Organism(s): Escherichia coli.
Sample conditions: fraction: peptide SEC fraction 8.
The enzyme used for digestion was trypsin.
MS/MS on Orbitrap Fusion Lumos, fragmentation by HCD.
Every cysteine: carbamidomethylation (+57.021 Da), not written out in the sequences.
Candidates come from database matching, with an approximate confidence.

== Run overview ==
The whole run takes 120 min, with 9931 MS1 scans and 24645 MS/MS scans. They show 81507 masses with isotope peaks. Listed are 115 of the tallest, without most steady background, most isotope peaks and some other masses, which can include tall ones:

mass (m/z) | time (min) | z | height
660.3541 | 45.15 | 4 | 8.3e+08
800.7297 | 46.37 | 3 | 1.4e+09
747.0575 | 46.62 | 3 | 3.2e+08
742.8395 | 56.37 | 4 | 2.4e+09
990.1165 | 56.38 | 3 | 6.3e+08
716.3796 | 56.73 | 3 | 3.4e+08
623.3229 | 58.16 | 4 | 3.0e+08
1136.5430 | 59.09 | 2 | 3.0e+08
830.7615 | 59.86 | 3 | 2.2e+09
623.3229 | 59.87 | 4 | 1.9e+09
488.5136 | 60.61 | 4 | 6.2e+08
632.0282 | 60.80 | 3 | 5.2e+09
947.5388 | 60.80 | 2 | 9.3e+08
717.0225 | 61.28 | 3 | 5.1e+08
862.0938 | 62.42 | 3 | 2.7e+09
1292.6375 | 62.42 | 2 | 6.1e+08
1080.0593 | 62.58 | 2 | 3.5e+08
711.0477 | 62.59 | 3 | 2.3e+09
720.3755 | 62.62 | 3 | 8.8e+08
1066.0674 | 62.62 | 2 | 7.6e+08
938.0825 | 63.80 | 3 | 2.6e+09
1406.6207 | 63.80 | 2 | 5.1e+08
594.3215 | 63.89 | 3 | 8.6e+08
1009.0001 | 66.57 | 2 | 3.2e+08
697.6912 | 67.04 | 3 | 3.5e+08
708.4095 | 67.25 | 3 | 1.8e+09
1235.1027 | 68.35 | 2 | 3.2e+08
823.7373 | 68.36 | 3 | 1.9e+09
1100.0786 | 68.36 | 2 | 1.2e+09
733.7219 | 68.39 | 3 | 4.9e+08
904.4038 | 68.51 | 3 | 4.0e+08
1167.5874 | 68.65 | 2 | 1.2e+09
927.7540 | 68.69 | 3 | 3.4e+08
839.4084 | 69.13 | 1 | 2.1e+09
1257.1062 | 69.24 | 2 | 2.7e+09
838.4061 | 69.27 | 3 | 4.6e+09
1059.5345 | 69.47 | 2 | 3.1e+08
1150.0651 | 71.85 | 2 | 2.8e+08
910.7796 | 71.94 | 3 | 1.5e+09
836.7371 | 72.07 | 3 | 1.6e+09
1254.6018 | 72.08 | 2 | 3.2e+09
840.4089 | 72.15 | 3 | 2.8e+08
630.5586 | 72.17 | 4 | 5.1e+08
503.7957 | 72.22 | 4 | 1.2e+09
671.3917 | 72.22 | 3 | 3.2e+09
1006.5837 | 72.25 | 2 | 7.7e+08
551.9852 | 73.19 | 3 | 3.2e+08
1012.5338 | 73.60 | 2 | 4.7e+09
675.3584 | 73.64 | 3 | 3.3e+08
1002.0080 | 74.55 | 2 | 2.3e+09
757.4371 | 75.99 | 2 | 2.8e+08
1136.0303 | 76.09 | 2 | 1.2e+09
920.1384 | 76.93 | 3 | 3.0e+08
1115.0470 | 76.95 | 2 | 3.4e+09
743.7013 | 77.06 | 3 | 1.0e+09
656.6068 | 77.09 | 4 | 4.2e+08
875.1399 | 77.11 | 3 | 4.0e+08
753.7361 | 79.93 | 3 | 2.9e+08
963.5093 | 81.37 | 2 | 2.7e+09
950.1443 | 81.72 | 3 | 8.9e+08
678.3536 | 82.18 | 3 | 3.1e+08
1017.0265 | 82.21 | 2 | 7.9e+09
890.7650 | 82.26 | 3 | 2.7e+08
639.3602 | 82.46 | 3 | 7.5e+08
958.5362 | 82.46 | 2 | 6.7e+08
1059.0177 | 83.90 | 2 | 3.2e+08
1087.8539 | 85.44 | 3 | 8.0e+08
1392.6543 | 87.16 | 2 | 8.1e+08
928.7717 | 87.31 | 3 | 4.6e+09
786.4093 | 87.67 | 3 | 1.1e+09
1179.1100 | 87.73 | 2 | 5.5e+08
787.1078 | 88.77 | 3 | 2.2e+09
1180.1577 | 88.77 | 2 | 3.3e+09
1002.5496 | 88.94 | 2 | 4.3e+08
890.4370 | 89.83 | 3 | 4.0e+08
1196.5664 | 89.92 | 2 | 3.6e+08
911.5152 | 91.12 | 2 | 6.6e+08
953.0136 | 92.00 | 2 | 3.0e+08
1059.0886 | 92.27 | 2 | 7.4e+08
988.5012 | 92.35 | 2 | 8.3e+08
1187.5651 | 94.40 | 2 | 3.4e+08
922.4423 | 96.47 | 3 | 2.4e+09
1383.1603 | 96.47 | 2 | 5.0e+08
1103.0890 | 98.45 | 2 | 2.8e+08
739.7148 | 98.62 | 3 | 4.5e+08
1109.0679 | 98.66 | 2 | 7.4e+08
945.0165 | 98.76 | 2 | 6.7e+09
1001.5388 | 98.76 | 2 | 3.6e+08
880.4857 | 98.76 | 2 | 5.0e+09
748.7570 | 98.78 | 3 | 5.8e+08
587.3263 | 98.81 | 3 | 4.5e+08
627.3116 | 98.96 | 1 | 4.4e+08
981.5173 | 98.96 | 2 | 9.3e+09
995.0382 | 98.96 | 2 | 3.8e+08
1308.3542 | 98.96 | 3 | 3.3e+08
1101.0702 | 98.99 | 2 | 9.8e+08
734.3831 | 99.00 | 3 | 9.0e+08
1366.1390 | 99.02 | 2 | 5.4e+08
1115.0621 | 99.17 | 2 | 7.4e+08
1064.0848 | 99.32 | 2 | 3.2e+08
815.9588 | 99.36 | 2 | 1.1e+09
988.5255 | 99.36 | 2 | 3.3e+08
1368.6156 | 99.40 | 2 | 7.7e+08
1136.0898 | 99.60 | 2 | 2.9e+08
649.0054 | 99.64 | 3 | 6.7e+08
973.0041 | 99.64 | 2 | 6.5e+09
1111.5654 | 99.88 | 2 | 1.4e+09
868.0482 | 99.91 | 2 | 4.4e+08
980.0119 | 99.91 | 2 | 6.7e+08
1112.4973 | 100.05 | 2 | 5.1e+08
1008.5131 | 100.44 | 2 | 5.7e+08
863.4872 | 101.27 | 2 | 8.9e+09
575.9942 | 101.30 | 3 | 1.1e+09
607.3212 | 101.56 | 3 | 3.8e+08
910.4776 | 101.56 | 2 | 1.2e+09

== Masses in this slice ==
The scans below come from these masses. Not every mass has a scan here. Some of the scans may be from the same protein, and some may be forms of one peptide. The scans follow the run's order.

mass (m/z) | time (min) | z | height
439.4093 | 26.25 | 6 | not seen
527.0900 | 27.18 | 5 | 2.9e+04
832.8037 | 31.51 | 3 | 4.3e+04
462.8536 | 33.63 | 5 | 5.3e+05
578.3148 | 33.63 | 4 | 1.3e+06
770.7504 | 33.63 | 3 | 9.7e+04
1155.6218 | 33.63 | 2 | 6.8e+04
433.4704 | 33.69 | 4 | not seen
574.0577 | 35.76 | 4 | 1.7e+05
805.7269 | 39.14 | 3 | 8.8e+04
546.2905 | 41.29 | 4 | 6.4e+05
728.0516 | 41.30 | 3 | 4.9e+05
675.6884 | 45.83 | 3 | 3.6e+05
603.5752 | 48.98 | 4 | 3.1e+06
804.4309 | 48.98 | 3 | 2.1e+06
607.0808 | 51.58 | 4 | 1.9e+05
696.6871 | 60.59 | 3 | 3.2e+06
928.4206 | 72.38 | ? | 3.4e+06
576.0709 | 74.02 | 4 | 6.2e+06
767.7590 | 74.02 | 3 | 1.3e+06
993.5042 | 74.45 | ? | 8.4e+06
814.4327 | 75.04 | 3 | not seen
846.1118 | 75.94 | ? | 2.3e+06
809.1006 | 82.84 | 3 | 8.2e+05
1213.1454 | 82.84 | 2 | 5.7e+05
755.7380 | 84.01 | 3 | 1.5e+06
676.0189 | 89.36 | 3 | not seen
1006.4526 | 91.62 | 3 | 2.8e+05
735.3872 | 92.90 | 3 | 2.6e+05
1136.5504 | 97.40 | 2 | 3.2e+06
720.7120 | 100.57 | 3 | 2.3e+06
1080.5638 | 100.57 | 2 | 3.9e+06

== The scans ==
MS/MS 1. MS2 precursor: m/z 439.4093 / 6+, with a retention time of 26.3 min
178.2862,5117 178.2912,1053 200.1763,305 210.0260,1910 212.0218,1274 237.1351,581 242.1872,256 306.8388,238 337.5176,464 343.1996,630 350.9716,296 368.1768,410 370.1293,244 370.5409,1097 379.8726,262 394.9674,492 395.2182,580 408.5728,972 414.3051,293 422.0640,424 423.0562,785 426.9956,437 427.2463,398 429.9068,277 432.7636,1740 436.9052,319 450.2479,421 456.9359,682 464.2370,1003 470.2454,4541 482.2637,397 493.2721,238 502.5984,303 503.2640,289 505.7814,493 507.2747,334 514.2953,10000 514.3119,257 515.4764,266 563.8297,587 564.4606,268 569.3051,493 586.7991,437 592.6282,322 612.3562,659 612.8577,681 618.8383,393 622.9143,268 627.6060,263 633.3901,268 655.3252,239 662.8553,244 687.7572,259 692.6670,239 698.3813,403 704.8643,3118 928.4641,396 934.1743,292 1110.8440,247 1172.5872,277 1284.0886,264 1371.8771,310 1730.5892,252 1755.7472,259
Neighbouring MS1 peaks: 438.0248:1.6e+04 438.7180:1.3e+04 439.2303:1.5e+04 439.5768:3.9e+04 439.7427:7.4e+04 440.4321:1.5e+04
First choice: VHMAHITHPLVGDPVYGGRPRPPK
Assignment confidence: 0.90
Other candidates: none
Source protein: Ribosomal large subunit pseudouridine synthase D (rluD, P33643)
What each peak is:
- y9^2, 514.2953
- b13^3, 470.2454
- b13^2, 704.8643
- y8^2, 432.7636
- b8^2, 464.2370
- y11^3, 408.5728
- y11^2 13C, 612.8577
- y11^2, 612.3562
- y9^3, 343.1996
- y10^2, 563.8297
- b2, 237.1351
- b10^2, 569.3051
- y9-NH3^2, 505.7814
- b3, 368.1768
- y13^2, 698.3813
- internal-PLVGD, 482.2637
- b11^2, 618.8383
- b14^3, 502.5984
- b10^3, 379.8726

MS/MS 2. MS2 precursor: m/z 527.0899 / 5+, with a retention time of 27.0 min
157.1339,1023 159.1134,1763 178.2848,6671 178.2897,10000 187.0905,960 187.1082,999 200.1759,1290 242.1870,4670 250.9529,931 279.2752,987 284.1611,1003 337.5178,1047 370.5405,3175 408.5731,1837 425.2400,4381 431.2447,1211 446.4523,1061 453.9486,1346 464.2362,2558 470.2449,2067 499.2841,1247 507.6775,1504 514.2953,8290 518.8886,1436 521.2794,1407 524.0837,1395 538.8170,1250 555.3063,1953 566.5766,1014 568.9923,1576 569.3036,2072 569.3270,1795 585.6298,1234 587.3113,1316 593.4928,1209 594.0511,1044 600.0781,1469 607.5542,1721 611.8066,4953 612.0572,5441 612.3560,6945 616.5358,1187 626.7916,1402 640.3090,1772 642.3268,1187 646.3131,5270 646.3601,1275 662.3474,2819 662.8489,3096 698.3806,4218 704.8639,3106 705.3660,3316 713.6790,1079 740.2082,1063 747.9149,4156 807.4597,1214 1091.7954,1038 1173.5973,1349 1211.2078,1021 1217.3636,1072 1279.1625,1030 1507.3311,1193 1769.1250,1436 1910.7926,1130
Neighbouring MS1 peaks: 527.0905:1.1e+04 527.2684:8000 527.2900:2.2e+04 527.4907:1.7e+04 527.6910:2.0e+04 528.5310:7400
Same neutral mass as scan 1, at another charge. The peaks in common include scan 1's b8^2, b10^2, b13^2, b13^3, y9^2, y11^2, y11^3 and y13^2.
First choice: VHMAHITHPLVGDPVYGGRPRPPK
Assignment confidence: 0.60
Other candidates: anything else 0.40
Source protein: Ribosomal large subunit pseudouridine synthase D (rluD, P33643), if the peptide is right
What each peak is:
- y9^2, 514.2953
- y11^2, 612.3560
- y13^2, 698.3806
- y14^2, 747.9149
- b13^2 13C, 705.3660
- b13^2, 704.8639
- b8^2, 464.2362
- b10^2, 569.3036
- b13^3, 470.2449
- y11^3, 408.5731
- y16^3 13C, 569.3270
- y16^3, 568.9923

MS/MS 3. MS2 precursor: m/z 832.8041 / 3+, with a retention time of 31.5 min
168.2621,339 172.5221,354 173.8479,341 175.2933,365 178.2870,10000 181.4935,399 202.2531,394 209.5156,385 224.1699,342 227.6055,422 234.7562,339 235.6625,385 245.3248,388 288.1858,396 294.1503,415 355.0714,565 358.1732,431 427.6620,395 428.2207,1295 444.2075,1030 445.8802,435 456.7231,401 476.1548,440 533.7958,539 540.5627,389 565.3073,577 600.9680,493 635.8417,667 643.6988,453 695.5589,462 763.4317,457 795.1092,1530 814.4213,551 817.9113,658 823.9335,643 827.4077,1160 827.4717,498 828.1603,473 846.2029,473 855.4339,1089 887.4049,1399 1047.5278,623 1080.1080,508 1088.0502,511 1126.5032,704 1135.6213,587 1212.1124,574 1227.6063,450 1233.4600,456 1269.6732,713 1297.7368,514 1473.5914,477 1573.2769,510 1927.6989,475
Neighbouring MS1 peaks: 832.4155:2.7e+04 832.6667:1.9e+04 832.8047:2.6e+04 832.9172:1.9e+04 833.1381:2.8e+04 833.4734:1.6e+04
First choice: none found

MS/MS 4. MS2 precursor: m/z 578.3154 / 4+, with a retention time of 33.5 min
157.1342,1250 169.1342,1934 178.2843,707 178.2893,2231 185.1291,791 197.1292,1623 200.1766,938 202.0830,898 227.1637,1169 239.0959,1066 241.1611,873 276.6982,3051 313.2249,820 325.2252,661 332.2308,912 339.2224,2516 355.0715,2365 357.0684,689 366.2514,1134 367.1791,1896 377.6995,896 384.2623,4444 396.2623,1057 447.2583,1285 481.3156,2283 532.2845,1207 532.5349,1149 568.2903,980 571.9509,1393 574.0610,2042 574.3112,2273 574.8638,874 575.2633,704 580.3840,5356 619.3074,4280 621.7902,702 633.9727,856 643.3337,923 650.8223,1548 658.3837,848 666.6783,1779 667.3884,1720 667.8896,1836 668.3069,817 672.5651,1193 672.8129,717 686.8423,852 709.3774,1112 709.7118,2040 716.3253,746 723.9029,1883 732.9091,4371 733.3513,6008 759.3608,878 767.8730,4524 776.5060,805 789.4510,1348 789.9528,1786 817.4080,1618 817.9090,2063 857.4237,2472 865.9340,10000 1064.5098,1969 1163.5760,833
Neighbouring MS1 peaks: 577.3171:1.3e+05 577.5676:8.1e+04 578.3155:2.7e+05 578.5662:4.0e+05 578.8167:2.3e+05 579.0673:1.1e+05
First choice: ALKAPVPVYAHVSMINGDDGKK
Assignment confidence: 0.99
Other candidates: none
Source protein: Glutamate--tRNA ligase (gltX, Q8XBN2)
What each peak is:
- y16^2, 865.9340
- y7, 733.3513
- b6, 580.3840
- y14^2, 767.8730
- b4, 384.2623
- b14^2, 732.9091
- y6, 619.3074
- b7^2, 339.2224
- y16-NH3^2, 857.4237
- b5, 481.3156
- parent-NH3^4 13C, 574.3112
- y15^2 13C, 817.9090
- parent-NH3^4, 574.0610
- y20^3 13C, 709.7118
- y10, 1064.5098
- internal-PV-CO, 169.1342
- y7^2, 367.1791
- b14-H2O^2, 723.9029
- b13^2 13C, 667.8896
- b15^2 13C, 789.9528
- y19^3, 666.6783
- b13^2, 667.3884
- internal-PV, 197.1292
- y15^2, 817.4080
- y12^2, 650.8223
- b15^2, 789.4510
- y4, 447.2583
- a2, 157.1342
- y20^4, 532.2845
- y20^4 13C, 532.5349
- b4-H2O, 366.2514
- y20^3, 709.3774
- internal-KAPV, 396.2623
- internal-PVYAH, 568.2903
- y3, 332.2308
- y14-NH3^2, 759.3608
- b5^2, 241.1611
- b13-H2O^2, 658.3837
- y11, 1163.5760
- b3, 313.2249
- b8, 776.5060
- b2, 185.1291
- y7-NH3, 716.3253

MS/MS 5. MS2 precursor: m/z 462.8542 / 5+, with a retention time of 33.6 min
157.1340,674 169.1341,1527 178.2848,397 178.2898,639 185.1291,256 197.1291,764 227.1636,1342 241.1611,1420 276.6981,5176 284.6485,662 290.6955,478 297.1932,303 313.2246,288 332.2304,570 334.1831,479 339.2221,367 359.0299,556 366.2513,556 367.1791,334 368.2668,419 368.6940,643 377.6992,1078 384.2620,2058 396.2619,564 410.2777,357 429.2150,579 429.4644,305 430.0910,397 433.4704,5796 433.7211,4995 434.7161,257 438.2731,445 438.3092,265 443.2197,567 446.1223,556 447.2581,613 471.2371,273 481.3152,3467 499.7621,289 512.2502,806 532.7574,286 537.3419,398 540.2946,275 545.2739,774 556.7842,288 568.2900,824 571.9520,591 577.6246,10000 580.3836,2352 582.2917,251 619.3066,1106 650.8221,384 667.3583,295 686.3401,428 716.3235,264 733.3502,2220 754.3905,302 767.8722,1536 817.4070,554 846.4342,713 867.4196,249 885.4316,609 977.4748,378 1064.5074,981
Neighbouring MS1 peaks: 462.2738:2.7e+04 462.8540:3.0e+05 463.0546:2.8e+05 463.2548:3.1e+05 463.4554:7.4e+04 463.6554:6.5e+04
The same neutral mass as scan 4, at another charge and at about the same time. Recurring here: that scan's y4, y6, y7, y7^2, y10, y12^2, y14^2 and y15^2.
First choice: ALKAPVPVYAHVSMINGDDGKK
Assignment confidence: 0.99
Other candidates: none
Source protein: Glutamate--tRNA ligase (gltX, Q8XBN2)
What each peak is:
- y16^3, 577.6246
- b5, 481.3152
- b6, 580.3836
- y7, 733.3502
- b4, 384.2620
- y14^2, 767.8722
- internal-PV-CO, 169.1341
- b5^2, 241.1611
- y6, 619.3066
- y10, 1064.5074
- internal-PVYAH, 568.2900
- y14^3, 512.2502
- y15^3, 545.2739
- internal-PV, 197.1291
- y8, 846.4342
- a2, 157.1340
- y4, 447.2581
- y3, 332.2304
- internal-KAPV, 396.2619
- b4-H2O, 366.2513
- y15^2, 817.4070
- b6^2, 290.6955
- y13^2, 686.3401
- y12^2, 650.8221
- y9, 977.4748
- b7^2, 339.2221
- internal-LKAP, 410.2777
- y7^2, 367.1791
- internal-KAP, 297.1932
- internal-PVYAHV, 667.3583
- b3, 313.2246
- y10^2, 532.7574
- internal-VYAH, 471.2371
- y7-NH3, 716.3235
- b2, 185.1291
- y11^2, 582.2917

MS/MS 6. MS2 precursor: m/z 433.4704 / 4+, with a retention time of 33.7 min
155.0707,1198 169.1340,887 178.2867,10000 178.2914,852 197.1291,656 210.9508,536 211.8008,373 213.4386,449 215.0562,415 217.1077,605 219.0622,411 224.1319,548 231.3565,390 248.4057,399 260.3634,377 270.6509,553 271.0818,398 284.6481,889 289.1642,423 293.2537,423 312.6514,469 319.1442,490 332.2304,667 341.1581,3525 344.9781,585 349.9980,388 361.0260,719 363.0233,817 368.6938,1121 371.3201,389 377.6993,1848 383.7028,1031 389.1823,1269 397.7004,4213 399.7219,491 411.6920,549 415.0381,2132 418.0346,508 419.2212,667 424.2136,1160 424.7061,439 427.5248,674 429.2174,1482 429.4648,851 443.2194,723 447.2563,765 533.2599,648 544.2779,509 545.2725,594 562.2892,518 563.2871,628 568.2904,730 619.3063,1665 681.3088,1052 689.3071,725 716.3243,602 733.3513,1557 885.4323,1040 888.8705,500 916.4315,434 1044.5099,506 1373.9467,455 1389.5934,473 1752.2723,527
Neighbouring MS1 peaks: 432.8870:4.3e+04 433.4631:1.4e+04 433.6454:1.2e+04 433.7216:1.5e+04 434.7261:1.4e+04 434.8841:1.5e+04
Relative to scan 4, this peptide measures about 579.38 Da lighter. Shared peaks include that scan's y3, y4, y6 and y7. Moved by the same mass, divided by the ion's charge: that scan's b8 to 197.1291 (b2 here), b13^2 to 377.6993 (b7^2 here), b14^2 to 443.2194 (b8^2 here).
First choice: PVYAHVSMINGDDGKK
Assignment confidence: 0.99
Other candidates: none
Source protein: Glutamate--tRNA ligase (gltX, Q8XBN2)
What each peak is:
- b7^2, 377.6993
- y6, 619.3063
- y7, 733.3513
- parent-NH3^4, 429.2174
- b7-H2O^2, 368.6938
- b8, 885.4323
- b5^2, 284.6481
- a2, 169.1340
- parent-NH3^4 13C, 429.4648
- y4, 447.2563
- b5, 568.2904
- b8^2, 443.2194
- y3, 332.2304
- b2, 197.1291
- y7-NH3, 716.3243
- y15^3, 545.2725
- y4^2, 224.1319
- y5, 562.2892
- y5-H2O, 544.2779

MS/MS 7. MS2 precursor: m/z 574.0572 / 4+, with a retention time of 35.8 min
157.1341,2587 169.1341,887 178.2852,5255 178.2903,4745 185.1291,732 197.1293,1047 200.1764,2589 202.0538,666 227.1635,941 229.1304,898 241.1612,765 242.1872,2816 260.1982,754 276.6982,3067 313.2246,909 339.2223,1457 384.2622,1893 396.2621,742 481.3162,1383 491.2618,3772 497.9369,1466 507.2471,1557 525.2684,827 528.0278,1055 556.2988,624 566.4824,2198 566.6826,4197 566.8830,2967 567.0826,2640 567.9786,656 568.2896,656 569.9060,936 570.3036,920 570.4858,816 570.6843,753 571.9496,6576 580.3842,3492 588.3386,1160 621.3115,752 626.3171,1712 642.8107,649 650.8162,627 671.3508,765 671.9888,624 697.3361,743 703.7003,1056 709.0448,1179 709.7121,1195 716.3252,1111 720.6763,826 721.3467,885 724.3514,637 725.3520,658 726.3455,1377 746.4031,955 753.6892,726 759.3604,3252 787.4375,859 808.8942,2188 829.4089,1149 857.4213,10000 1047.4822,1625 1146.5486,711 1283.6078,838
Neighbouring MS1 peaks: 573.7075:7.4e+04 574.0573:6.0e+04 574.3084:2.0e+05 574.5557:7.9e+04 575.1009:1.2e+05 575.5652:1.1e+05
Relative to scan 4, the neutral mass is about 17.03 Da lighter. Shared peaks include that scan's b2, b3, b4, b5, b5^2, b6 and b7^2. Shifted by that mass, divided by the ion's charge: scan 4's y7 to 716.3252, y10 to 1047.4822, y11 to 1146.5486, y14^2 to 759.3604, y15^2 to 808.8942.
First choice: ALKAPVPVYAHVSMIN[Ammonia-loss]GDDGKK
Assignment confidence: 0.65
Other candidates: anything else 0.35
Source protein: Glutamate--tRNA ligase (gltX, Q8XBN2), if the peptide is right
What each peak is:
- y16^2, 857.4213
- y16^3, 571.9496
- b6, 580.3842
- y14^2, 759.3604
- a2, 157.1341
- y15^2, 808.8942
- b4, 384.2622
- y10, 1047.4822
- b7^2, 339.2223
- b5, 481.3162
- y8, 829.4089
- y7, 716.3252
- y20^3, 703.7003
- y20^4, 528.0278
- b3, 313.2246
- y12, 1283.6078
- b5^2, 241.1612
- internal-KAPV, 396.2621
- b2, 185.1291
- y11, 1146.5486
- internal-PVYAH, 568.2896
- y21^4, 556.2988

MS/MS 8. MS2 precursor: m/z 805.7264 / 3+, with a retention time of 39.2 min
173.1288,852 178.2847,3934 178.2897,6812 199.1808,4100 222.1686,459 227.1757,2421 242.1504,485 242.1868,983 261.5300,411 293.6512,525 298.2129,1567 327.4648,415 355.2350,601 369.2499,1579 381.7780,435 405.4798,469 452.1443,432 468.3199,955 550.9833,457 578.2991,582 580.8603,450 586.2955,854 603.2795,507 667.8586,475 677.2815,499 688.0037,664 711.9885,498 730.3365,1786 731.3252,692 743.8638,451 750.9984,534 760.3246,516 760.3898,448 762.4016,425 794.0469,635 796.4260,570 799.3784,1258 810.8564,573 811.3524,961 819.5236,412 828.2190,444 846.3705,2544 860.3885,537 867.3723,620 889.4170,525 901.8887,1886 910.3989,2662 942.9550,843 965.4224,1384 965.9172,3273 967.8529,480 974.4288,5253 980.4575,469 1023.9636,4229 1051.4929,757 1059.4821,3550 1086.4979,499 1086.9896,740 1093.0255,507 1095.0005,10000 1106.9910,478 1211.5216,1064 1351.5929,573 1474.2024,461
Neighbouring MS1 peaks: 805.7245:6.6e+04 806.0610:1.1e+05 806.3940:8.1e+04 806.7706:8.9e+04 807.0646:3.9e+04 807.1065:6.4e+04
First choice: LIAAVQQATNGHCAICETMAQK
Assignment confidence: 0.99
Other candidates: none
Source protein: HTH-type transcriptional regulator MalT (malT, Q8X701)
What each peak is:
- y20^2, 1095.0005
- y17^2, 974.4288
- y18^2, 1023.9636
- a2, 199.1808
- y19^2, 1059.4821
- y17-NH3^2, 965.9172
- y16^2, 910.3989
- y15^2, 846.3705
- b2, 227.1757
- y16-NH3^2, 901.8887
- y20^3, 730.3365
- b4, 369.2499
- b3, 298.2129
- y17-H2O^2, 965.4224
- y10, 1211.5216
- y14^2 13C, 811.3524
- b5, 468.3199
- y9, 1051.4929
- y7, 867.3723
- internal-IAAV, 355.2350
- y5, 578.2991
- y14^2, 810.8564
- y13^2, 760.3246
- internal-AAV, 242.1504
- y8, 980.4575

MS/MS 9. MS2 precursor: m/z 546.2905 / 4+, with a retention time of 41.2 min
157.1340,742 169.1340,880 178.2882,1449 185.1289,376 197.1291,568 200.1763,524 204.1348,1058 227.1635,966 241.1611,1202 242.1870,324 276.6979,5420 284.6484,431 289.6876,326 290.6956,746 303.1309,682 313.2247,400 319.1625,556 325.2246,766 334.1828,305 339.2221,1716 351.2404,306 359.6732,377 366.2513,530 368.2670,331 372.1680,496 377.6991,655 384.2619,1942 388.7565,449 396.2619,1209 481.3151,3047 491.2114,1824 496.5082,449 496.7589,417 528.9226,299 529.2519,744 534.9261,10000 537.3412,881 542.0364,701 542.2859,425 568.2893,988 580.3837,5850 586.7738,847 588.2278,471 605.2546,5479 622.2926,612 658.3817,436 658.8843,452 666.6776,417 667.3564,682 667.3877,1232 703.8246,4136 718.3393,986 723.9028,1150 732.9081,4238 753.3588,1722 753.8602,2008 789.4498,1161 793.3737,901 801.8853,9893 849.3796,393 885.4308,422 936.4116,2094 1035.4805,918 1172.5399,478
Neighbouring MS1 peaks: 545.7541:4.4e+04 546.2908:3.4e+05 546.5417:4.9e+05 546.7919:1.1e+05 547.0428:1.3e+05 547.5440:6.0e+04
Against scan 4, this peptide measures about 128.10 Da lighter. Shared peaks include scan 4's b4, b5, b5^2, b6, b7^2, b13^2, b14^2 and b15^2. Moved by the same mass, divided by the ion's charge: scan 4's y3 to 204.1348 (y2 here), y4 to 319.1625 (y3 here), y6 to 491.2114 (y5 here), y7 to 605.2546 (y6 here), y7^2 to 303.1309 (y6^2 here).
First choice: ALKAPVPVYAHVSMINGDDGK
Assignment confidence: 0.99
Other candidates: none
Source protein: Glutamate--tRNA ligase (gltX, Q8XBN2)
What each peak is:
- y15^3, 534.9261
- y15^2, 801.8853
- b6, 580.3837
- y6, 605.2546
- b14^2, 732.9081
- y13^2, 703.8246
- b5, 481.3151
- y9, 936.4116
- y14^2 13C, 753.8602
- b4, 384.2619
- y5, 491.2114
- y14^2, 753.3588
- b7^2, 339.2221
- b13^2, 667.3877
- internal-KAPV, 396.2619
- b5^2, 241.1611
- b15^2, 789.4498
- b14-H2O^2, 723.9028
- y2, 204.1348
- internal-PVYAH, 568.2893
- y7, 718.3393
- y10, 1035.4805
- y15-NH3^2, 793.3737
- internal-PV-CO, 169.1340
- y11^2, 586.7738
- b6^2, 290.6956
- a2, 157.1340
- parent-NH3^4, 542.0364
- y6^2, 303.1309
- internal-PVYAHV, 667.3564
- y12^2, 622.2926
- internal-PV, 197.1291
- y3, 319.1625
- b4-H2O, 366.2513
- internal-YAH, 372.1680
- y11, 1172.5399
- y6-NH3, 588.2278
- b13-H2O^2 13C, 658.8843
- b8^2, 388.7565
- b13-H2O^2, 658.3817
- parent-NH3^4 13C, 542.2859
- y19^3, 666.6776
- b3, 313.2247
- y8, 849.3796
- y7^2, 359.6732
- b2, 185.1289
- internal-LK, 242.1870

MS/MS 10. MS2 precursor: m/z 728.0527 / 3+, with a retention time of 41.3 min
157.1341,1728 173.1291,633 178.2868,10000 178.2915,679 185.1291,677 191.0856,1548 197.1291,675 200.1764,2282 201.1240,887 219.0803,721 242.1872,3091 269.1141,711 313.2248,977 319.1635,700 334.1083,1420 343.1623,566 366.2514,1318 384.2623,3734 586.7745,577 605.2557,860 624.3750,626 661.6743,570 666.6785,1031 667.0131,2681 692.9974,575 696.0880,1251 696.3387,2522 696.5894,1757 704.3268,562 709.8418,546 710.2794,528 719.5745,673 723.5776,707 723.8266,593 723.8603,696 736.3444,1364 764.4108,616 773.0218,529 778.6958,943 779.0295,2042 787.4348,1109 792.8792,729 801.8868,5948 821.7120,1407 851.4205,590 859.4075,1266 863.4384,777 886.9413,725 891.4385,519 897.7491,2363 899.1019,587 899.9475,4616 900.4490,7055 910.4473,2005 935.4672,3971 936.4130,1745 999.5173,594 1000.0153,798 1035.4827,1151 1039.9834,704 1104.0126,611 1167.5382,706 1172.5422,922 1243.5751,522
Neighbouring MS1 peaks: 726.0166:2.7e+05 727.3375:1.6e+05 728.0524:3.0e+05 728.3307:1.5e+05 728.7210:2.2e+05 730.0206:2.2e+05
The same neutral mass as scan 9, at another charge and at about the same time. Recurring here: that scan's y3, y6, y9, y10, y11, y11^2, y15^2 and y19^3.
First choice: ALKAPVPVYAHVSMINGDDGK
Assignment confidence: 0.99
Other candidates: none
Source protein: Glutamate--tRNA ligase (gltX, Q8XBN2)
What each peak is:
- y17^2 13C, 900.4490
- y15^2, 801.8868
- y17^2, 899.9475
- y18^2, 935.4672
- b4, 384.2623
- y9, 936.4130
- a2, 157.1341
- b4-H2O, 366.2514
- y10, 1035.4827
- y19^3, 666.6785
- b3, 313.2248
- y11, 1172.5422
- y6, 605.2557
- y19^2 13C, 1000.0153
- y15-H2O^2, 792.8792
- y3, 319.1635
- b2, 185.1291
- y19^2, 999.5173
- y16^2, 851.4205
- y11^2, 586.7745
- y12, 1243.5751
- y17-NH3^2, 891.4385

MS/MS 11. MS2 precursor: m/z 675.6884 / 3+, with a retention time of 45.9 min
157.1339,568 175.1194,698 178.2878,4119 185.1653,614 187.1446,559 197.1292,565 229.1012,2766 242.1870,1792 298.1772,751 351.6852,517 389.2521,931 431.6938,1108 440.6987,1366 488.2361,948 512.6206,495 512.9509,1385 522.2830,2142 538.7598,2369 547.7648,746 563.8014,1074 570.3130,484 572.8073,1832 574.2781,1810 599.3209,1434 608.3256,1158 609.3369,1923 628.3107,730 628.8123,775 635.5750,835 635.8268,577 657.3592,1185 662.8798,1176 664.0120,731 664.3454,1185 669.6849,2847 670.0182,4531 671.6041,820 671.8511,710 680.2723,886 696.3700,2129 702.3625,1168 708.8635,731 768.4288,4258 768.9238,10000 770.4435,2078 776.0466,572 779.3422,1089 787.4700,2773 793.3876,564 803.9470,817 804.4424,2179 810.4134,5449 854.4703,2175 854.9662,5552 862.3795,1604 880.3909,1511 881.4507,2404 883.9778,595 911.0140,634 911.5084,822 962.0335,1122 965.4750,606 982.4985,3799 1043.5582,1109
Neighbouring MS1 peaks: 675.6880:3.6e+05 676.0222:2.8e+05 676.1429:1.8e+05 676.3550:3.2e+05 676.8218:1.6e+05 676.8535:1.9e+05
First choice: ANGVDLHTATYYTLARTR via the M+2 peak
Assignment confidence: 0.60
Other candidates: anything else 0.40
Source protein: ImpA domain protein (Z0249, Q8X7X1), if the peptide is right
What each peak is:
- y8^2, 522.2830
- y9^2, 572.8073
- y10-H2O^2, 599.3209
- y10^2, 608.3256
- y8, 1043.5582
- y9-H2O^2, 563.8014
- y1, 175.1194

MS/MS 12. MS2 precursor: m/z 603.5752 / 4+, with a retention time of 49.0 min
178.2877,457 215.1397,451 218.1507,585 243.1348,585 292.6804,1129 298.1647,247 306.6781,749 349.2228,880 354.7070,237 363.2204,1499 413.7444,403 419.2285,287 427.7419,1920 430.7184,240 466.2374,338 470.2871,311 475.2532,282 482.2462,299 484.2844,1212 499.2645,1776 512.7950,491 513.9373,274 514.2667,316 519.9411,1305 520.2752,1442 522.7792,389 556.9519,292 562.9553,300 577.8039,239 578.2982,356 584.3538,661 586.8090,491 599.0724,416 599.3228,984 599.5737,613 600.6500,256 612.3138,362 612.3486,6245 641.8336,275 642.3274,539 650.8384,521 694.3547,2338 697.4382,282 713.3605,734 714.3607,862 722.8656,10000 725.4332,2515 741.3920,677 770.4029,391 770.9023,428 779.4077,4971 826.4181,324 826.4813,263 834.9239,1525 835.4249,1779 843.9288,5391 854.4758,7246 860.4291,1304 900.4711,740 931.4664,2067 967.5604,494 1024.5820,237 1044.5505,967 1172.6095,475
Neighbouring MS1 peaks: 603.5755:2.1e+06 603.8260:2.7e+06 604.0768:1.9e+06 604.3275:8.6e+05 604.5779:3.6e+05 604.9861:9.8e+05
First choice: VRDQLLEIGSQQLAFTHQEAK
Assignment confidence: 0.99
Other candidates: none
Source protein: HTH-type transcriptional regulator MalT (malT, Q8X701)
What each peak is:
- y13^2, 722.8656
- b7, 854.4758
- b5, 612.3486
- y15^2, 843.9288
- y14^2, 779.4077
- b6, 725.4332
- y12^2, 694.3547
- y8, 931.4664
- b7^2, 427.7419
- y15-H2O^2 13C, 835.4249
- b4, 499.2645
- y15-H2O^2, 834.9239
- b6^2, 363.2204
- y14^3 13C, 520.2752
- y14^3, 519.9411
- y7, 860.4291
- b8^2, 484.2844
- parent-NH3^4, 599.3228
- y9, 1044.5505
- b5^2, 306.6781
- y6, 713.3605
- a5, 584.3538
- parent-NH3^4 13C, 599.5737
- y2, 218.1507
- internal-LE, 243.1348
- y11-NH3^2, 642.3274
- y11^2, 650.8384
- b8, 967.5604
- b9^2, 512.7950
- y10^2, 586.8090
- y10, 1172.6095
- internal-LE-CO, 215.1397
- y14-H2O^2 13C, 770.9023
- parent-H2O^4, 599.0724
- y14-H2O^2, 770.4029
- y9^2, 522.7792
- y5, 612.3138
- y10-NH3^2, 578.2982
- y8^2, 466.2374
- y9-NH3^2, 514.2667
- y15^3, 562.9553
- y13^3, 482.2462
- b7-NH3^2, 419.2285
- a6, 697.4382
- y4, 475.2532
- y11-H2O^2, 641.8336
- a7, 826.4813
- y16^3, 600.6500
- b5-NH3^2, 298.1647
- y7^2, 430.7184
- y10-H2O^2, 577.8039
- b6-NH3^2, 354.7070
- b9, 1024.5820

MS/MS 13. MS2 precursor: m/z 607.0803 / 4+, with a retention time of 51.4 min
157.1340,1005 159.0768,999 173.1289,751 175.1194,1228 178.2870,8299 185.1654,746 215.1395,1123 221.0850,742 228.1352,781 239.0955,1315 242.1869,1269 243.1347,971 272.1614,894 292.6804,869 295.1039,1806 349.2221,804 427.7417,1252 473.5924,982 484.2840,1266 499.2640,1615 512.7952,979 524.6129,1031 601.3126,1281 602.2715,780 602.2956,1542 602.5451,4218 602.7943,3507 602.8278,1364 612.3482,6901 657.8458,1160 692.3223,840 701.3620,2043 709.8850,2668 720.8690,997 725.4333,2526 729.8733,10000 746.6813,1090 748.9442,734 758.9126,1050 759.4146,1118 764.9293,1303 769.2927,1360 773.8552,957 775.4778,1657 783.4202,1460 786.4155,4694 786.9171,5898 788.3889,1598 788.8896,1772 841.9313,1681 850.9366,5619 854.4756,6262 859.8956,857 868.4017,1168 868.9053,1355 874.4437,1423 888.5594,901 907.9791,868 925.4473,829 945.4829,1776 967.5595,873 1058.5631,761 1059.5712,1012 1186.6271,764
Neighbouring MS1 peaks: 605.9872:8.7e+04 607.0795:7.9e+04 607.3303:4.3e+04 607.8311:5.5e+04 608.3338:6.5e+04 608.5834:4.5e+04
Relative to scan 12, this peptide measures about 14.02 Da heavier. Recurring here: that scan's b4, b5, b6, b7, b7^2, b8, b8^2 and b9^2. Moved by the same mass, divided by the ion's charge: that scan's y7 to 874.4437, y8 to 945.4829, y9 to 1058.5631, y10 to 1186.6271, y11^2 to 657.8458.
First choice: VRDQLLEIGSQQLAFTHQE[Methyl]AK
Assignment confidence: 0.75
Other candidates: anything else 0.25
Source protein: HTH-type transcriptional regulator MalT (malT, Q8X701), if the peptide is right
What each peak is:
- y13^2, 729.8733
- b5, 612.3482
- b7, 854.4756
- y14^2 13C, 786.9171
- y15^2, 850.9366
- y14^2, 786.4155
- b6, 725.4333
- y12^2, 701.3620
- y8, 945.4829
- y15-H2O^2, 841.9313
- b4, 499.2640
- y7, 874.4437
- parent-NH3^4, 602.8278
- b8^2, 484.2840
- b7^2, 427.7417
- y11^2, 657.8458
- internal-LE-CO, 215.1395
- y14^3, 524.6129
- y13-H2O^2, 720.8690
- b9^2, 512.7952
- internal-LE, 243.1347
- b8, 967.5595
- y10, 1186.6271
- y9, 1058.5631

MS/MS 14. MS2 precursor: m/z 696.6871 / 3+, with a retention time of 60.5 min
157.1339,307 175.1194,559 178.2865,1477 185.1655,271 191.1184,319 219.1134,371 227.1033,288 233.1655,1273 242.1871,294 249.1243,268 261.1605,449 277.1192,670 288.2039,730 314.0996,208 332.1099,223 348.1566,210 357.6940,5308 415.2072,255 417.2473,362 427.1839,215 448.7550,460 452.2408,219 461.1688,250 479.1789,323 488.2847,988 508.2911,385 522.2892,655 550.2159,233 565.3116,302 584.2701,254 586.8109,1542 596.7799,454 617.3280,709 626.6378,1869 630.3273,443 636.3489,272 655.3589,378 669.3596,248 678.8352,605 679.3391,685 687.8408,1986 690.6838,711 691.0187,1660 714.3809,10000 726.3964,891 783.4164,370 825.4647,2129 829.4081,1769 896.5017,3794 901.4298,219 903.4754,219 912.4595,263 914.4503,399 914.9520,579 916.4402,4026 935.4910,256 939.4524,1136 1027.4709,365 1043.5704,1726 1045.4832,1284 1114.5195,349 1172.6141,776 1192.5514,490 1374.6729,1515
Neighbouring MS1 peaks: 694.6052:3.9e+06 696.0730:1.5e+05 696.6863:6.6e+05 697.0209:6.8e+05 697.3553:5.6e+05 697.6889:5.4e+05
First choice: FIGSHLAVAFESDPEAEIR
Assignment confidence: 0.99
Other candidates: none
Source protein: Chromosome partition protein MukB (mukB, Q8XDG0)
What each peak is:
- y6, 714.3809
- y6^2, 357.6940
- y8, 916.4402
- b9, 896.5017
- b8, 825.4647
- b13^2, 687.8408
- y7, 829.4081
- b10, 1043.5704
- parent-NH3^3, 691.0187
- b11^2, 586.8109
- b13, 1374.6729
- y9, 1045.4832
- a2, 233.1655
- y4, 488.2847
- b7, 726.3964
- b11, 1172.6141
- y2, 288.2039
- parent-H2O^3, 690.6838
- y5, 617.3280
- b13-H2O^2 13C, 679.3391
- internal-FE, 277.1192
- b10^2, 522.2892
- b13-H2O^2, 678.8352
- y17^2 13C, 914.9520
- y1, 175.1194
- y10, 1192.5514
- b9^2, 448.7550
- y10^2, 596.7799
- b2, 261.1605
- b12^2, 630.3273
- y17^2, 914.4503
- b6, 655.3589
- internal-AF, 219.1134
- y9-H2O, 1027.4709
- y3, 417.2473
- internal-FESD, 479.1789
- internal-AF-CO, 191.1184
- internal-PE, 227.1033
- internal-FE-CO, 249.1243
- y7^2, 415.2072
- internal-ESD, 332.1099
- internal-PEAE, 427.1839
- internal-AFE, 348.1566
- internal-ESD-H2O, 314.0996

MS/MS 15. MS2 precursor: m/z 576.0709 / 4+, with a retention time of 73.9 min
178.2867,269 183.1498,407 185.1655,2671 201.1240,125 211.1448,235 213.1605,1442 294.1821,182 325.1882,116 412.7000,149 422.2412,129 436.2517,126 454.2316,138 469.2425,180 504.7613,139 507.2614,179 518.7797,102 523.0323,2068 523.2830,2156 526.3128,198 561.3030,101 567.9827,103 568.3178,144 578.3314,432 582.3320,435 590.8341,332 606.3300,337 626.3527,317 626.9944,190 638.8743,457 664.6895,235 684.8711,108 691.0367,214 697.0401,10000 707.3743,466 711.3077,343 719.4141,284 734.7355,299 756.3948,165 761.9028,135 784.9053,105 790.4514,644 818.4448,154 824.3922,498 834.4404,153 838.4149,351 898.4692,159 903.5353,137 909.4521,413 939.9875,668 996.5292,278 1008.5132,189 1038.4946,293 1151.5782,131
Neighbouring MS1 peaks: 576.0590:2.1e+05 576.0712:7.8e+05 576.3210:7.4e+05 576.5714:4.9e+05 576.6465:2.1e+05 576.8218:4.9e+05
First choice: VLPLNELKDKLEAMEGVQFK
Assignment confidence: 0.99
Other candidates: none
Source protein: Chromosome partition protein MukB (mukB, Q8XDG0)
What each peak is:
- y18^3, 697.0401
- a2, 185.1655
- y18^4 13C, 523.2830
- y18^4, 523.0323
- b2, 213.1605
- y16^2, 939.9875
- y6, 707.3743
- y5, 578.3314
- y8, 909.4521
- internal-LP-CO, 183.1498
- y7, 838.4149
- y19^3, 734.7355
- y9, 1038.4946
- y17^2, 996.5292
- internal-LP, 211.1448
- y17^3, 664.6895
- y16^3, 626.9944
- y2, 294.1821
- y14^2, 818.4448
- internal-PLNE, 454.2316
- y13^2, 761.9028
- y10, 1151.5782
- y3, 422.2412
- internal-PLN, 325.1882
- y5-NH3, 561.3030

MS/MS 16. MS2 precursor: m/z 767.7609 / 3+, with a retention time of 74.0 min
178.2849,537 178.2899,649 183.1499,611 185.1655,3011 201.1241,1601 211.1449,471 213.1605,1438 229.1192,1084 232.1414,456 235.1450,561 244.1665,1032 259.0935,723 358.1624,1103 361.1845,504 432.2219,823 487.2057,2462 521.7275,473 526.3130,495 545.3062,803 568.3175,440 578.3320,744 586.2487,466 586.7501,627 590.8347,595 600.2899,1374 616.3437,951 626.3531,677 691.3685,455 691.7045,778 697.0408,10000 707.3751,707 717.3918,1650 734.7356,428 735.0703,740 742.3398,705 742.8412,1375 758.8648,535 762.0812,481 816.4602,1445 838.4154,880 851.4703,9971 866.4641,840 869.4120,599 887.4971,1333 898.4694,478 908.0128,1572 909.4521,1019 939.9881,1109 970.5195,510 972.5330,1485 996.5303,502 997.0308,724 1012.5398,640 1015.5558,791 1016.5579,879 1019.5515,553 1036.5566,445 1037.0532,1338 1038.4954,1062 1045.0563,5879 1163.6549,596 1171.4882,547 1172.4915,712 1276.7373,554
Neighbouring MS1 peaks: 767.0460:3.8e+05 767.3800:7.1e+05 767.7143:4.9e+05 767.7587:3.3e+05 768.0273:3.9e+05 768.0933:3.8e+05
Same neutral mass as scan 15, at another charge and at about the same time. The peaks in common include scan 15's y6, y7, y8, y9, y16^2, y17^2, y18^3 and y19^3.
First choice: VLPLNELKDKLEAMEGVQFK
Assignment confidence: 0.90
Other candidates: none
Source protein: Chromosome partition protein MukB (mukB, Q8XDG0)
What each peak is:
- y18^3, 697.0408
- y18^2, 1045.0563
- a2, 185.1655
- b2, 213.1605
- y16^2, 939.9881
- y9, 1038.4954
- y8, 909.4521
- y7, 838.4154
- internal-GVQF, 432.2219
- y5, 578.3320
- y19^3 13C, 735.0703
- y17^2 13C, 997.0308
- y6, 707.3751
- y17^2, 996.5303
- parent-NH3^3, 762.0812
- y19^3, 734.7356

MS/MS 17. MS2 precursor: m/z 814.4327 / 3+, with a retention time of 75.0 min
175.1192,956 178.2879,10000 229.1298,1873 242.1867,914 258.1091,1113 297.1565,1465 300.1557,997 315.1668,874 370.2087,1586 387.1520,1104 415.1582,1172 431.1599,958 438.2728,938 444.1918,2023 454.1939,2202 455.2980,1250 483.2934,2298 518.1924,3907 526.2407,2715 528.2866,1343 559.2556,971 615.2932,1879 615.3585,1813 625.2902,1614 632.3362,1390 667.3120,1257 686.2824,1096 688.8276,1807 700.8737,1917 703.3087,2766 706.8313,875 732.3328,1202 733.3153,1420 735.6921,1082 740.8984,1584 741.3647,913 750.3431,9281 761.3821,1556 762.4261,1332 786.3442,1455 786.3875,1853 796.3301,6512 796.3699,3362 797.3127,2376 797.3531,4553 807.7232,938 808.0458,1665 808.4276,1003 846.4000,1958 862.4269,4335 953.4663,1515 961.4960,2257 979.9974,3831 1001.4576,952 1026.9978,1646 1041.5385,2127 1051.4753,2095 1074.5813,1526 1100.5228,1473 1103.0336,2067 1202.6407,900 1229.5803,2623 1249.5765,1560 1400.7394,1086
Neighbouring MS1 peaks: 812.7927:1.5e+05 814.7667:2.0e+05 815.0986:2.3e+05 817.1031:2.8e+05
First choice: AIQGLPM[Oxidation]SVQPTQLVTETLNER
Assignment confidence: 0.85
Other candidates: anything else 0.15
Source protein: Chromosome partition protein MukB (mukB, Q8XDG0)
What each peak is:
- y7, 862.4269
- y17^2, 979.9974
- b5, 483.2934
- y8, 961.4960
- b10, 1041.5385
- y12^2, 700.8737
- b4, 370.2087
- y6, 761.3821
- y9, 1074.5813
- internal-SVQ-H2O, 297.1565
- y5, 632.3362
- a5, 455.2980
- y12, 1400.7394
- parent-H2O^3, 808.4276
- internal-PM[Oxidation]SVQ, 559.2556
- y1, 175.1192
- y10, 1202.6407
- internal-SVQ, 315.1668

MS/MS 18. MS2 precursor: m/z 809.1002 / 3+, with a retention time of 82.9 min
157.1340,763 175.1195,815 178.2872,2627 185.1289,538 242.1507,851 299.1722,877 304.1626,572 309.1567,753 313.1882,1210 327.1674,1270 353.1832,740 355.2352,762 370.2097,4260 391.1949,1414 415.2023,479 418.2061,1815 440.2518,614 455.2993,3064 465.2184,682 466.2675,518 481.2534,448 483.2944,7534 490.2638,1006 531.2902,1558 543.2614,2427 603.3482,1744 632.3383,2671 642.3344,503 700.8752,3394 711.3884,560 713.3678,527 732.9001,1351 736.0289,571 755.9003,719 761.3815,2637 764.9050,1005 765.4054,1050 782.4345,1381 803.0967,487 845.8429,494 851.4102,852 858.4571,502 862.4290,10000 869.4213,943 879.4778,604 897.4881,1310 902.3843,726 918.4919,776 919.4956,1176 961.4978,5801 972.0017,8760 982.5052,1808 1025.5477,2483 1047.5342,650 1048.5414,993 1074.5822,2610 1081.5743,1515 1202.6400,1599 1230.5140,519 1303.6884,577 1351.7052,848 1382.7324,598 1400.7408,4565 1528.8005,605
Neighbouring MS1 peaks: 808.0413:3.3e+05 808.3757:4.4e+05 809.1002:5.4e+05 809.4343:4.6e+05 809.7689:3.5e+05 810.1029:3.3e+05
Compared with scan 17, the neutral mass is about 16.00 Da lighter. The peaks in common include that scan's y5, y6, y7, y8, y9, y10, y12 and y12^2. Shifted by that mass, divided by the ion's charge: that scan's b10 to 1025.5477, y17^2 to 972.0017.
First choice: AIQGLPMSVQPTQLVTETLNER
Assignment confidence: 0.99
Other candidates: none
Source protein: Chromosome partition protein MukB (mukB, Q8XDG0)
What each peak is:
- y7, 862.4290
- y17^2, 972.0017
- b5, 483.2944
- y8, 961.4978
- y12, 1400.7408
- b4, 370.2097
- y12^2, 700.8752
- a5, 455.2993
- y5, 632.3383
- y6, 761.3815
- y9, 1074.5822
- b10, 1025.5477
- internal-PMSVQ, 543.2614
- y3, 418.2061
- y10, 1202.6400
- y4, 531.2902
- b9, 897.4881
- internal-QPT, 327.1674
- b3, 313.1882
- y13^2 13C, 765.4054
- y13^2, 764.9050
- y19-NH3^2, 1048.5414
- internal-IQG, 299.1722
- internal-IQ, 242.1507
- b13, 1351.7052
- y1, 175.1195
- a2, 157.1340
- internal-QPT-H2O, 309.1567
- b4-NH3, 353.1832
- y13-H2O^2, 755.9003
- internal-PTQL, 440.2518
- y13, 1528.8005
- b9-H2O, 879.4778
- y12-H2O, 1382.7324
- y11, 1303.6884
- y2, 304.1626
- b7, 711.3884
- b2, 185.1289
- b5-NH3, 466.2675
- parent-H2O^3, 803.0967
- internal-PMSV, 415.2023
- y8^2, 481.2534

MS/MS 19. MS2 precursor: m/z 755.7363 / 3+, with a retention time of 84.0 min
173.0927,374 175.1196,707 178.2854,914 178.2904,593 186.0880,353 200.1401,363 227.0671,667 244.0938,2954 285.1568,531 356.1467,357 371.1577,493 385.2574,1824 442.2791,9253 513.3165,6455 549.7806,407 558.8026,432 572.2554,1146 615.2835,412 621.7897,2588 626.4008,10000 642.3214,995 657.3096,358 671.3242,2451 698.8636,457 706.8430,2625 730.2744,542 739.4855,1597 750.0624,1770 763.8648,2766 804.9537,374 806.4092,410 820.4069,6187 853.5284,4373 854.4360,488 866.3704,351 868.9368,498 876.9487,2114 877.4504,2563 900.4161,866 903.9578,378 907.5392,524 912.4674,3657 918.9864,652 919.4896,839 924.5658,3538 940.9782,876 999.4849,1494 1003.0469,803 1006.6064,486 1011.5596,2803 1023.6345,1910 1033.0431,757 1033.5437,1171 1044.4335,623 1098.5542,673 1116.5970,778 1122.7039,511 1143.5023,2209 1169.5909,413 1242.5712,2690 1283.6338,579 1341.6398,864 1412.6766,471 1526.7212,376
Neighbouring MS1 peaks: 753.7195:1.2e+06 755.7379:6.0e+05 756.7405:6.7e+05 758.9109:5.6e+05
First choice: DQPEEMKADVVVANILAGPLR
Assignment confidence: 0.99
Other candidates: none
Source protein: Ribosomal protein L11 methyltransferase (prmA, P0A8T3)
What each peak is:
- y6, 626.4008
- y4, 442.2791
- y5, 513.3165
- b15^2, 820.4069
- y8, 853.5284
- b17^2, 912.4674
- y9, 924.5658
- b2, 244.0938
- y19^2, 1011.5596
- b14^2, 763.8648
- b11, 1242.5712
- b13^2, 706.8430
- b11^2, 621.7897
- b16^2 13C, 877.4504
- b12^2, 671.3242
- b10, 1143.5023
- b16^2, 876.9487
- y10, 1023.6345
- y3, 385.2574
- parent-NH3^3, 750.0624
- y7, 739.4855
- b10^2, 572.2554
- b18^2, 940.9782
- b12, 1341.6398
- y19-NH3^2, 1003.0469
- y1, 175.1196
- b2-NH3, 227.0671
- b9, 1044.4335
- b6, 730.2744
- internal-VAN, 285.1568
- y9-NH3, 907.5392
- y11, 1122.7039
- y10-NH3, 1006.6064
- b13, 1412.6766
- internal-PEEMK, 615.2835
- b17-NH3^2, 903.9578
- b14, 1526.7212
- internal-KA, 200.1401
- internal-PEE, 356.1467
- internal-AN, 186.0880

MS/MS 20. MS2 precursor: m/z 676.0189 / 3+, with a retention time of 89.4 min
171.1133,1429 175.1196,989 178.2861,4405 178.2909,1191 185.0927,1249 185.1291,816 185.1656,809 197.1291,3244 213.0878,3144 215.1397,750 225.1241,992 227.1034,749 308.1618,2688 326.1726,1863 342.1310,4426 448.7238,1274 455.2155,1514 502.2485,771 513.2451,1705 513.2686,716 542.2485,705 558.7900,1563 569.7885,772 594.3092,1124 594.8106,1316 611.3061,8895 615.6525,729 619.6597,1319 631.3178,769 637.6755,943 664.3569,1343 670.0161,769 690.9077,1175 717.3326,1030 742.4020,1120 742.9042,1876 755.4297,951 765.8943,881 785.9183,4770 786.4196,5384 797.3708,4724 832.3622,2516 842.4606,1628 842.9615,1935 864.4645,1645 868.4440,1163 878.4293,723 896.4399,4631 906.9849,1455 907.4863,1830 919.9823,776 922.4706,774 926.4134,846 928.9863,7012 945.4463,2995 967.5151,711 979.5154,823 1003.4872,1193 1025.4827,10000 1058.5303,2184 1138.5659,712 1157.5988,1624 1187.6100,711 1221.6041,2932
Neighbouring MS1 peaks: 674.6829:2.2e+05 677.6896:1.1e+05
First choice: DPELSGVGLVILDEFHER via the M+1 peak
Assignment confidence: 0.99
Other candidates: none
Source protein: ATP-dependent RNA helicase HrpB (hrpB, P37024)
What each peak is:
- y14^2 13C, 786.4196
- y14^2, 785.9183
- b3, 342.1310
- b2, 213.0878
- y7, 945.4463
- y6, 832.3622
- y8, 1058.5303
- y15^2 13C, 842.9615
- y13^2 13C, 742.9042
- y16^2 13C, 907.4863
- y15^2, 842.4606
- y9, 1157.5988
- b4, 455.2155
- y16^2, 906.9849
- y11^2, 664.3569
- a2, 185.0927
- b9, 868.4440
- y13^2, 742.4020
- y5, 717.3326
- y1, 175.1196
- b10, 967.5151
- b5, 542.2485

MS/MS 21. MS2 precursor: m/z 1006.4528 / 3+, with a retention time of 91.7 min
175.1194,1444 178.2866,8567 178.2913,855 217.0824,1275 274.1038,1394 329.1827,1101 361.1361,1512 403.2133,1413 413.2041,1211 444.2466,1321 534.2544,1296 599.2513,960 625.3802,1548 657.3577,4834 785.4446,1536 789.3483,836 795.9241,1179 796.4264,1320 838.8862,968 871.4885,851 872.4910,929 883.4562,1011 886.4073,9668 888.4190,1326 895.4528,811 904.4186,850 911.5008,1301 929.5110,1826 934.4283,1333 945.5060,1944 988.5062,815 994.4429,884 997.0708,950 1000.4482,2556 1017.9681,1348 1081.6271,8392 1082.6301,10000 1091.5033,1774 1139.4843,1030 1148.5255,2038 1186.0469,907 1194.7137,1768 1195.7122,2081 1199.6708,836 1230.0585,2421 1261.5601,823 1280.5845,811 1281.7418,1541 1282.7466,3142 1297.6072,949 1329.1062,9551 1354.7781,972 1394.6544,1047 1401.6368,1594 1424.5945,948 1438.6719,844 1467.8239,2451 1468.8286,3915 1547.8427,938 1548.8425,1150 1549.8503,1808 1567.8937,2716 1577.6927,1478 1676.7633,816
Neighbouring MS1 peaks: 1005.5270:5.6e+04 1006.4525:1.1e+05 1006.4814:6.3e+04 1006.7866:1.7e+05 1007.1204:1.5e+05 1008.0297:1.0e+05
First choice: TDGSPTYNFCVVVDDW[Dioxidation]DM[Oxidation]EITHVIR
Assignment confidence: 0.80
Other candidates: anything else 0.20
Source protein: Glutamate--tRNA ligase (gltX, Q8XBN2), if the peptide is right
What each peak is:
- y21^2, 1329.1062
- parent-H2O^3, 1000.4482
- y19^2, 1230.0585
- y18^2, 1148.5255
- y17^2, 1091.5033
- y5, 625.3802
- b4, 361.1361
- y12, 1577.6927
- y1, 175.1194
- b3, 274.1038
- y16^2, 1017.9681
- y23^3, 934.4283
- y14^2, 888.4190
- b2, 217.0824
- y13^2, 838.8862
- y12^2, 789.3483
- y13, 1676.7633
- y20^2, 1280.5845

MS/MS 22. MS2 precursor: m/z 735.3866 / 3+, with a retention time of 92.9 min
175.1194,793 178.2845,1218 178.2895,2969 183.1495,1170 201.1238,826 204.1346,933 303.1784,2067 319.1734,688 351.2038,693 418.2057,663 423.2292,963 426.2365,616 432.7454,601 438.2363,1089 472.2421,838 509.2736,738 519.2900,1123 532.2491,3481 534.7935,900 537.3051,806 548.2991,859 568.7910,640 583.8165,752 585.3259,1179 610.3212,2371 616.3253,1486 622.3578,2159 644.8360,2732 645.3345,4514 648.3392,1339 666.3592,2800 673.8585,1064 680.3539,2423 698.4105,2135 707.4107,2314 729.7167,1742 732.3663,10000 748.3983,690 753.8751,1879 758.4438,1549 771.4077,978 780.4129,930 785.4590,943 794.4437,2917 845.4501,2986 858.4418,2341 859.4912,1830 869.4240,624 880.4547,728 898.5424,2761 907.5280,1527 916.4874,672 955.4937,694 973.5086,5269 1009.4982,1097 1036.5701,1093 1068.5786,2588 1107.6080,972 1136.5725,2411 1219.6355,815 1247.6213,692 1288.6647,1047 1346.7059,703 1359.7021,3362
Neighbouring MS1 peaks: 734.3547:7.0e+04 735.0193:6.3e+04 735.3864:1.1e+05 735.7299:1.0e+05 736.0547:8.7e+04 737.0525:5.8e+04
First choice: IGSDVLLCPLYGALSLNDQR
Assignment confidence: 0.99
Other candidates: none
Source protein: ATP-dependent RNA helicase HrpB (hrpB, P37024)
What each peak is:
- y6, 732.3663
- y9, 973.5086
- y5, 645.3345
- y4, 532.2491
- b13, 1359.7021
- y7, 845.4501
- b10, 1068.5786
- y10, 1136.5725
- b8, 858.4418
- b7, 698.4105
- y2, 303.1784
- y13^2, 753.8751
- parent-NH3^3, 729.7167
- y11-H2O^2, 616.3253
- b6, 585.3259
- y12^2, 673.8585
- b12, 1288.6647
- y7^2, 423.2292
- b5, 472.2421
- internal-LS, 201.1238
- y1, 175.1194
- y12, 1346.7059
- b9, 955.4937
- y8, 916.4874
- y3, 418.2057
- y10^2, 568.7910

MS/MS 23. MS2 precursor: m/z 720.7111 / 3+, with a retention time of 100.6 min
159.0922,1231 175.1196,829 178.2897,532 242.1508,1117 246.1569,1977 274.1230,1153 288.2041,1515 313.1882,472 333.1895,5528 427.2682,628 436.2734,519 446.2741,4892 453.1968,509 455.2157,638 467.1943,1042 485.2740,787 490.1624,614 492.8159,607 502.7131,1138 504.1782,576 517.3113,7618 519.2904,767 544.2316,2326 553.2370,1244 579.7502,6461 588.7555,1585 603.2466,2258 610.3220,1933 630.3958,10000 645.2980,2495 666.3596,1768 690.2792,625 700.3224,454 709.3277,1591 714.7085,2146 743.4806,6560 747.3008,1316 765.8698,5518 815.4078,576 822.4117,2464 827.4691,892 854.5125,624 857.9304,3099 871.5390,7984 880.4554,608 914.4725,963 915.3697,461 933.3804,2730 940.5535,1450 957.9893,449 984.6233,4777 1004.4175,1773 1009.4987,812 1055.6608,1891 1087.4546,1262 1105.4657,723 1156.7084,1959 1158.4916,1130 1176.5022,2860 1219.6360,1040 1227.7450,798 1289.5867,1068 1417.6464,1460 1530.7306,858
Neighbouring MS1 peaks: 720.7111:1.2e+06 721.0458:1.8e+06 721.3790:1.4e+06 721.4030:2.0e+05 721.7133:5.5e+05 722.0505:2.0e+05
First choice: ICDDVSGWATALQLIALSAR
Assignment confidence: 0.99
Other candidates: none
Source protein: HTH-type transcriptional regulator MalT (malT, Q8X701)
What each peak is:
- y6, 630.3958
- y8, 871.5390
- y5, 517.3113
- y7, 743.4806
- y3, 333.1895
- y4, 446.2741
- y9, 984.6233
- b11, 1176.5022
- b8, 933.3804
- b5, 603.2466
- parent-H2O^3, 714.7085
- y2, 246.1569
- y11, 1156.7084
- y10, 1055.6608
- b9, 1004.4175
- b13, 1417.6464
- b7, 747.3008
- b10-H2O, 1087.4546
- imm W, 159.0922
- b2, 274.1230
- b11-H2O, 1158.4916
- internal-LQ, 242.1508
- b12, 1289.5867
- b14, 1530.7306
- y1, 175.1196
- y12, 1227.7450
- b10, 1105.4657
- y8-H2O^2, 427.2682
- b6, 690.2792
- y8-NH3, 854.5125
- internal-CDDV, 490.1624
- y9^2, 492.8159
- b4, 504.1782
- y8^2, 436.2734
- internal-ALQ, 313.1882
- b8-H2O, 915.3697

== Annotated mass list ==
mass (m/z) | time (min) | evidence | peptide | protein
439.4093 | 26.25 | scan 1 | VHMAHITHPLVGDPVYGGRPRPPK | rluD
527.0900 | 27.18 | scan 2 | VHMAHITHPLVGDPVYGGRPRPPK (uncertain) | rluD, if the peptide is right
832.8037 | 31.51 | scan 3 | unknown | -
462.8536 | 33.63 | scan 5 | ALKAPVPVYAHVSMINGDDGKK | gltX
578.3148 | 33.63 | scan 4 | ALKAPVPVYAHVSMINGDDGKK | gltX
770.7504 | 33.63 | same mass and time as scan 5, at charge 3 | ALKAPVPVYAHVSMINGDDGKK | gltX
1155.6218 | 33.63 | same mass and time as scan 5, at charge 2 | ALKAPVPVYAHVSMINGDDGKK | gltX
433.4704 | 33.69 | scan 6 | PVYAHVSMINGDDGKK | gltX
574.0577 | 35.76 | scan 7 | ALKAPVPVYAHVSMIN[Ammonia-loss]GDDGKK (uncertain) | gltX, if the peptide is right
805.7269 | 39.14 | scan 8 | LIAAVQQATNGHCAICETMAQK | malT
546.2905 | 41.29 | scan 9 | ALKAPVPVYAHVSMINGDDGK | gltX
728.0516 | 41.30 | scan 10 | ALKAPVPVYAHVSMINGDDGK | gltX
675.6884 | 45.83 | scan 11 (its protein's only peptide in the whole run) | ANGVDLHTATYYTLARTR via the M+2 peak (uncertain) | ImpA domain protein (Q8X7X1), if the peptide is right (rests on one peptide)
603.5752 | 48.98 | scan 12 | VRDQLLEIGSQQLAFTHQEAK | malT
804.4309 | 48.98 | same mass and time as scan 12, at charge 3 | VRDQLLEIGSQQLAFTHQEAK | malT
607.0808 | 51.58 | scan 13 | VRDQLLEIGSQQLAFTHQE[Methyl]AK (uncertain) | malT, if the peptide is right
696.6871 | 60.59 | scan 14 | FIGSHLAVAFESDPEAEIR | mukB
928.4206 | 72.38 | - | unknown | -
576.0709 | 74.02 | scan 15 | VLPLNELKDKLEAMEGVQFK | mukB
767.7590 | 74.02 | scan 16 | VLPLNELKDKLEAMEGVQFK | mukB
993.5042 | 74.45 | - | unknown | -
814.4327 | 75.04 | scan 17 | AIQGLPM[Oxidation]SVQPTQLVTETLNER | mukB
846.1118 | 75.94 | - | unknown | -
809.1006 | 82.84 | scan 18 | AIQGLPMSVQPTQLVTETLNER | mukB
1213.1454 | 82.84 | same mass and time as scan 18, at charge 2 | AIQGLPMSVQPTQLVTETLNER | mukB
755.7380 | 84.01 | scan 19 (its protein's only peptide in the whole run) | DQPEEMKADVVVANILAGPLR | prmA (rests on one peptide)
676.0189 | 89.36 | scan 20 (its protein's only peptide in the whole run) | DPELSGVGLVILDEFHER via the M+1 peak | hrpB (rests on one peptide)
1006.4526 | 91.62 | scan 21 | TDGSPTYNFCVVVDDW[Dioxidation]DM[Oxidation]EITHVIR (uncertain) | gltX, if the peptide is right
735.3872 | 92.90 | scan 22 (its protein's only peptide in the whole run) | IGSDVLLCPLYGALSLNDQR | hrpB (rests on one peptide)
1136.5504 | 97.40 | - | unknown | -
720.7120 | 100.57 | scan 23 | ICDDVSGWATALQLIALSAR | malT
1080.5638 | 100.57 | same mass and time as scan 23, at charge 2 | ICDDVSGWATALQLIALSAR | malT

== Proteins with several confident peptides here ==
- Scans 4, 5, 6, 9 and 10: 3 peptides of Glutamate--tRNA ligase (gltX, Q8XBN2). These scans cover residues 216-237 of its 471 residues. Scans 7 and 21 may belong here too.
- Scans 8, 12 and 23: 3 peptides of HTH-type transcriptional regulator MalT (malT, Q8X701). These scans cover residues 78-99, 172-192 and 211-230 of its 901 residues. Scan 13 may belong here too.
- Scans 14, 15, 16, 17 and 18: 3 peptides of Chromosome partition protein MukB (mukB, Q8XDG0). These scans cover residues 122-143, 147-166 and 821-839 of its 1486 residues.
- Scans 20 and 22: 2 peptides of ATP-dependent RNA helicase HrpB (hrpB, P37024). These scans cover residues 111-128 and 236-255 of its 809 residues.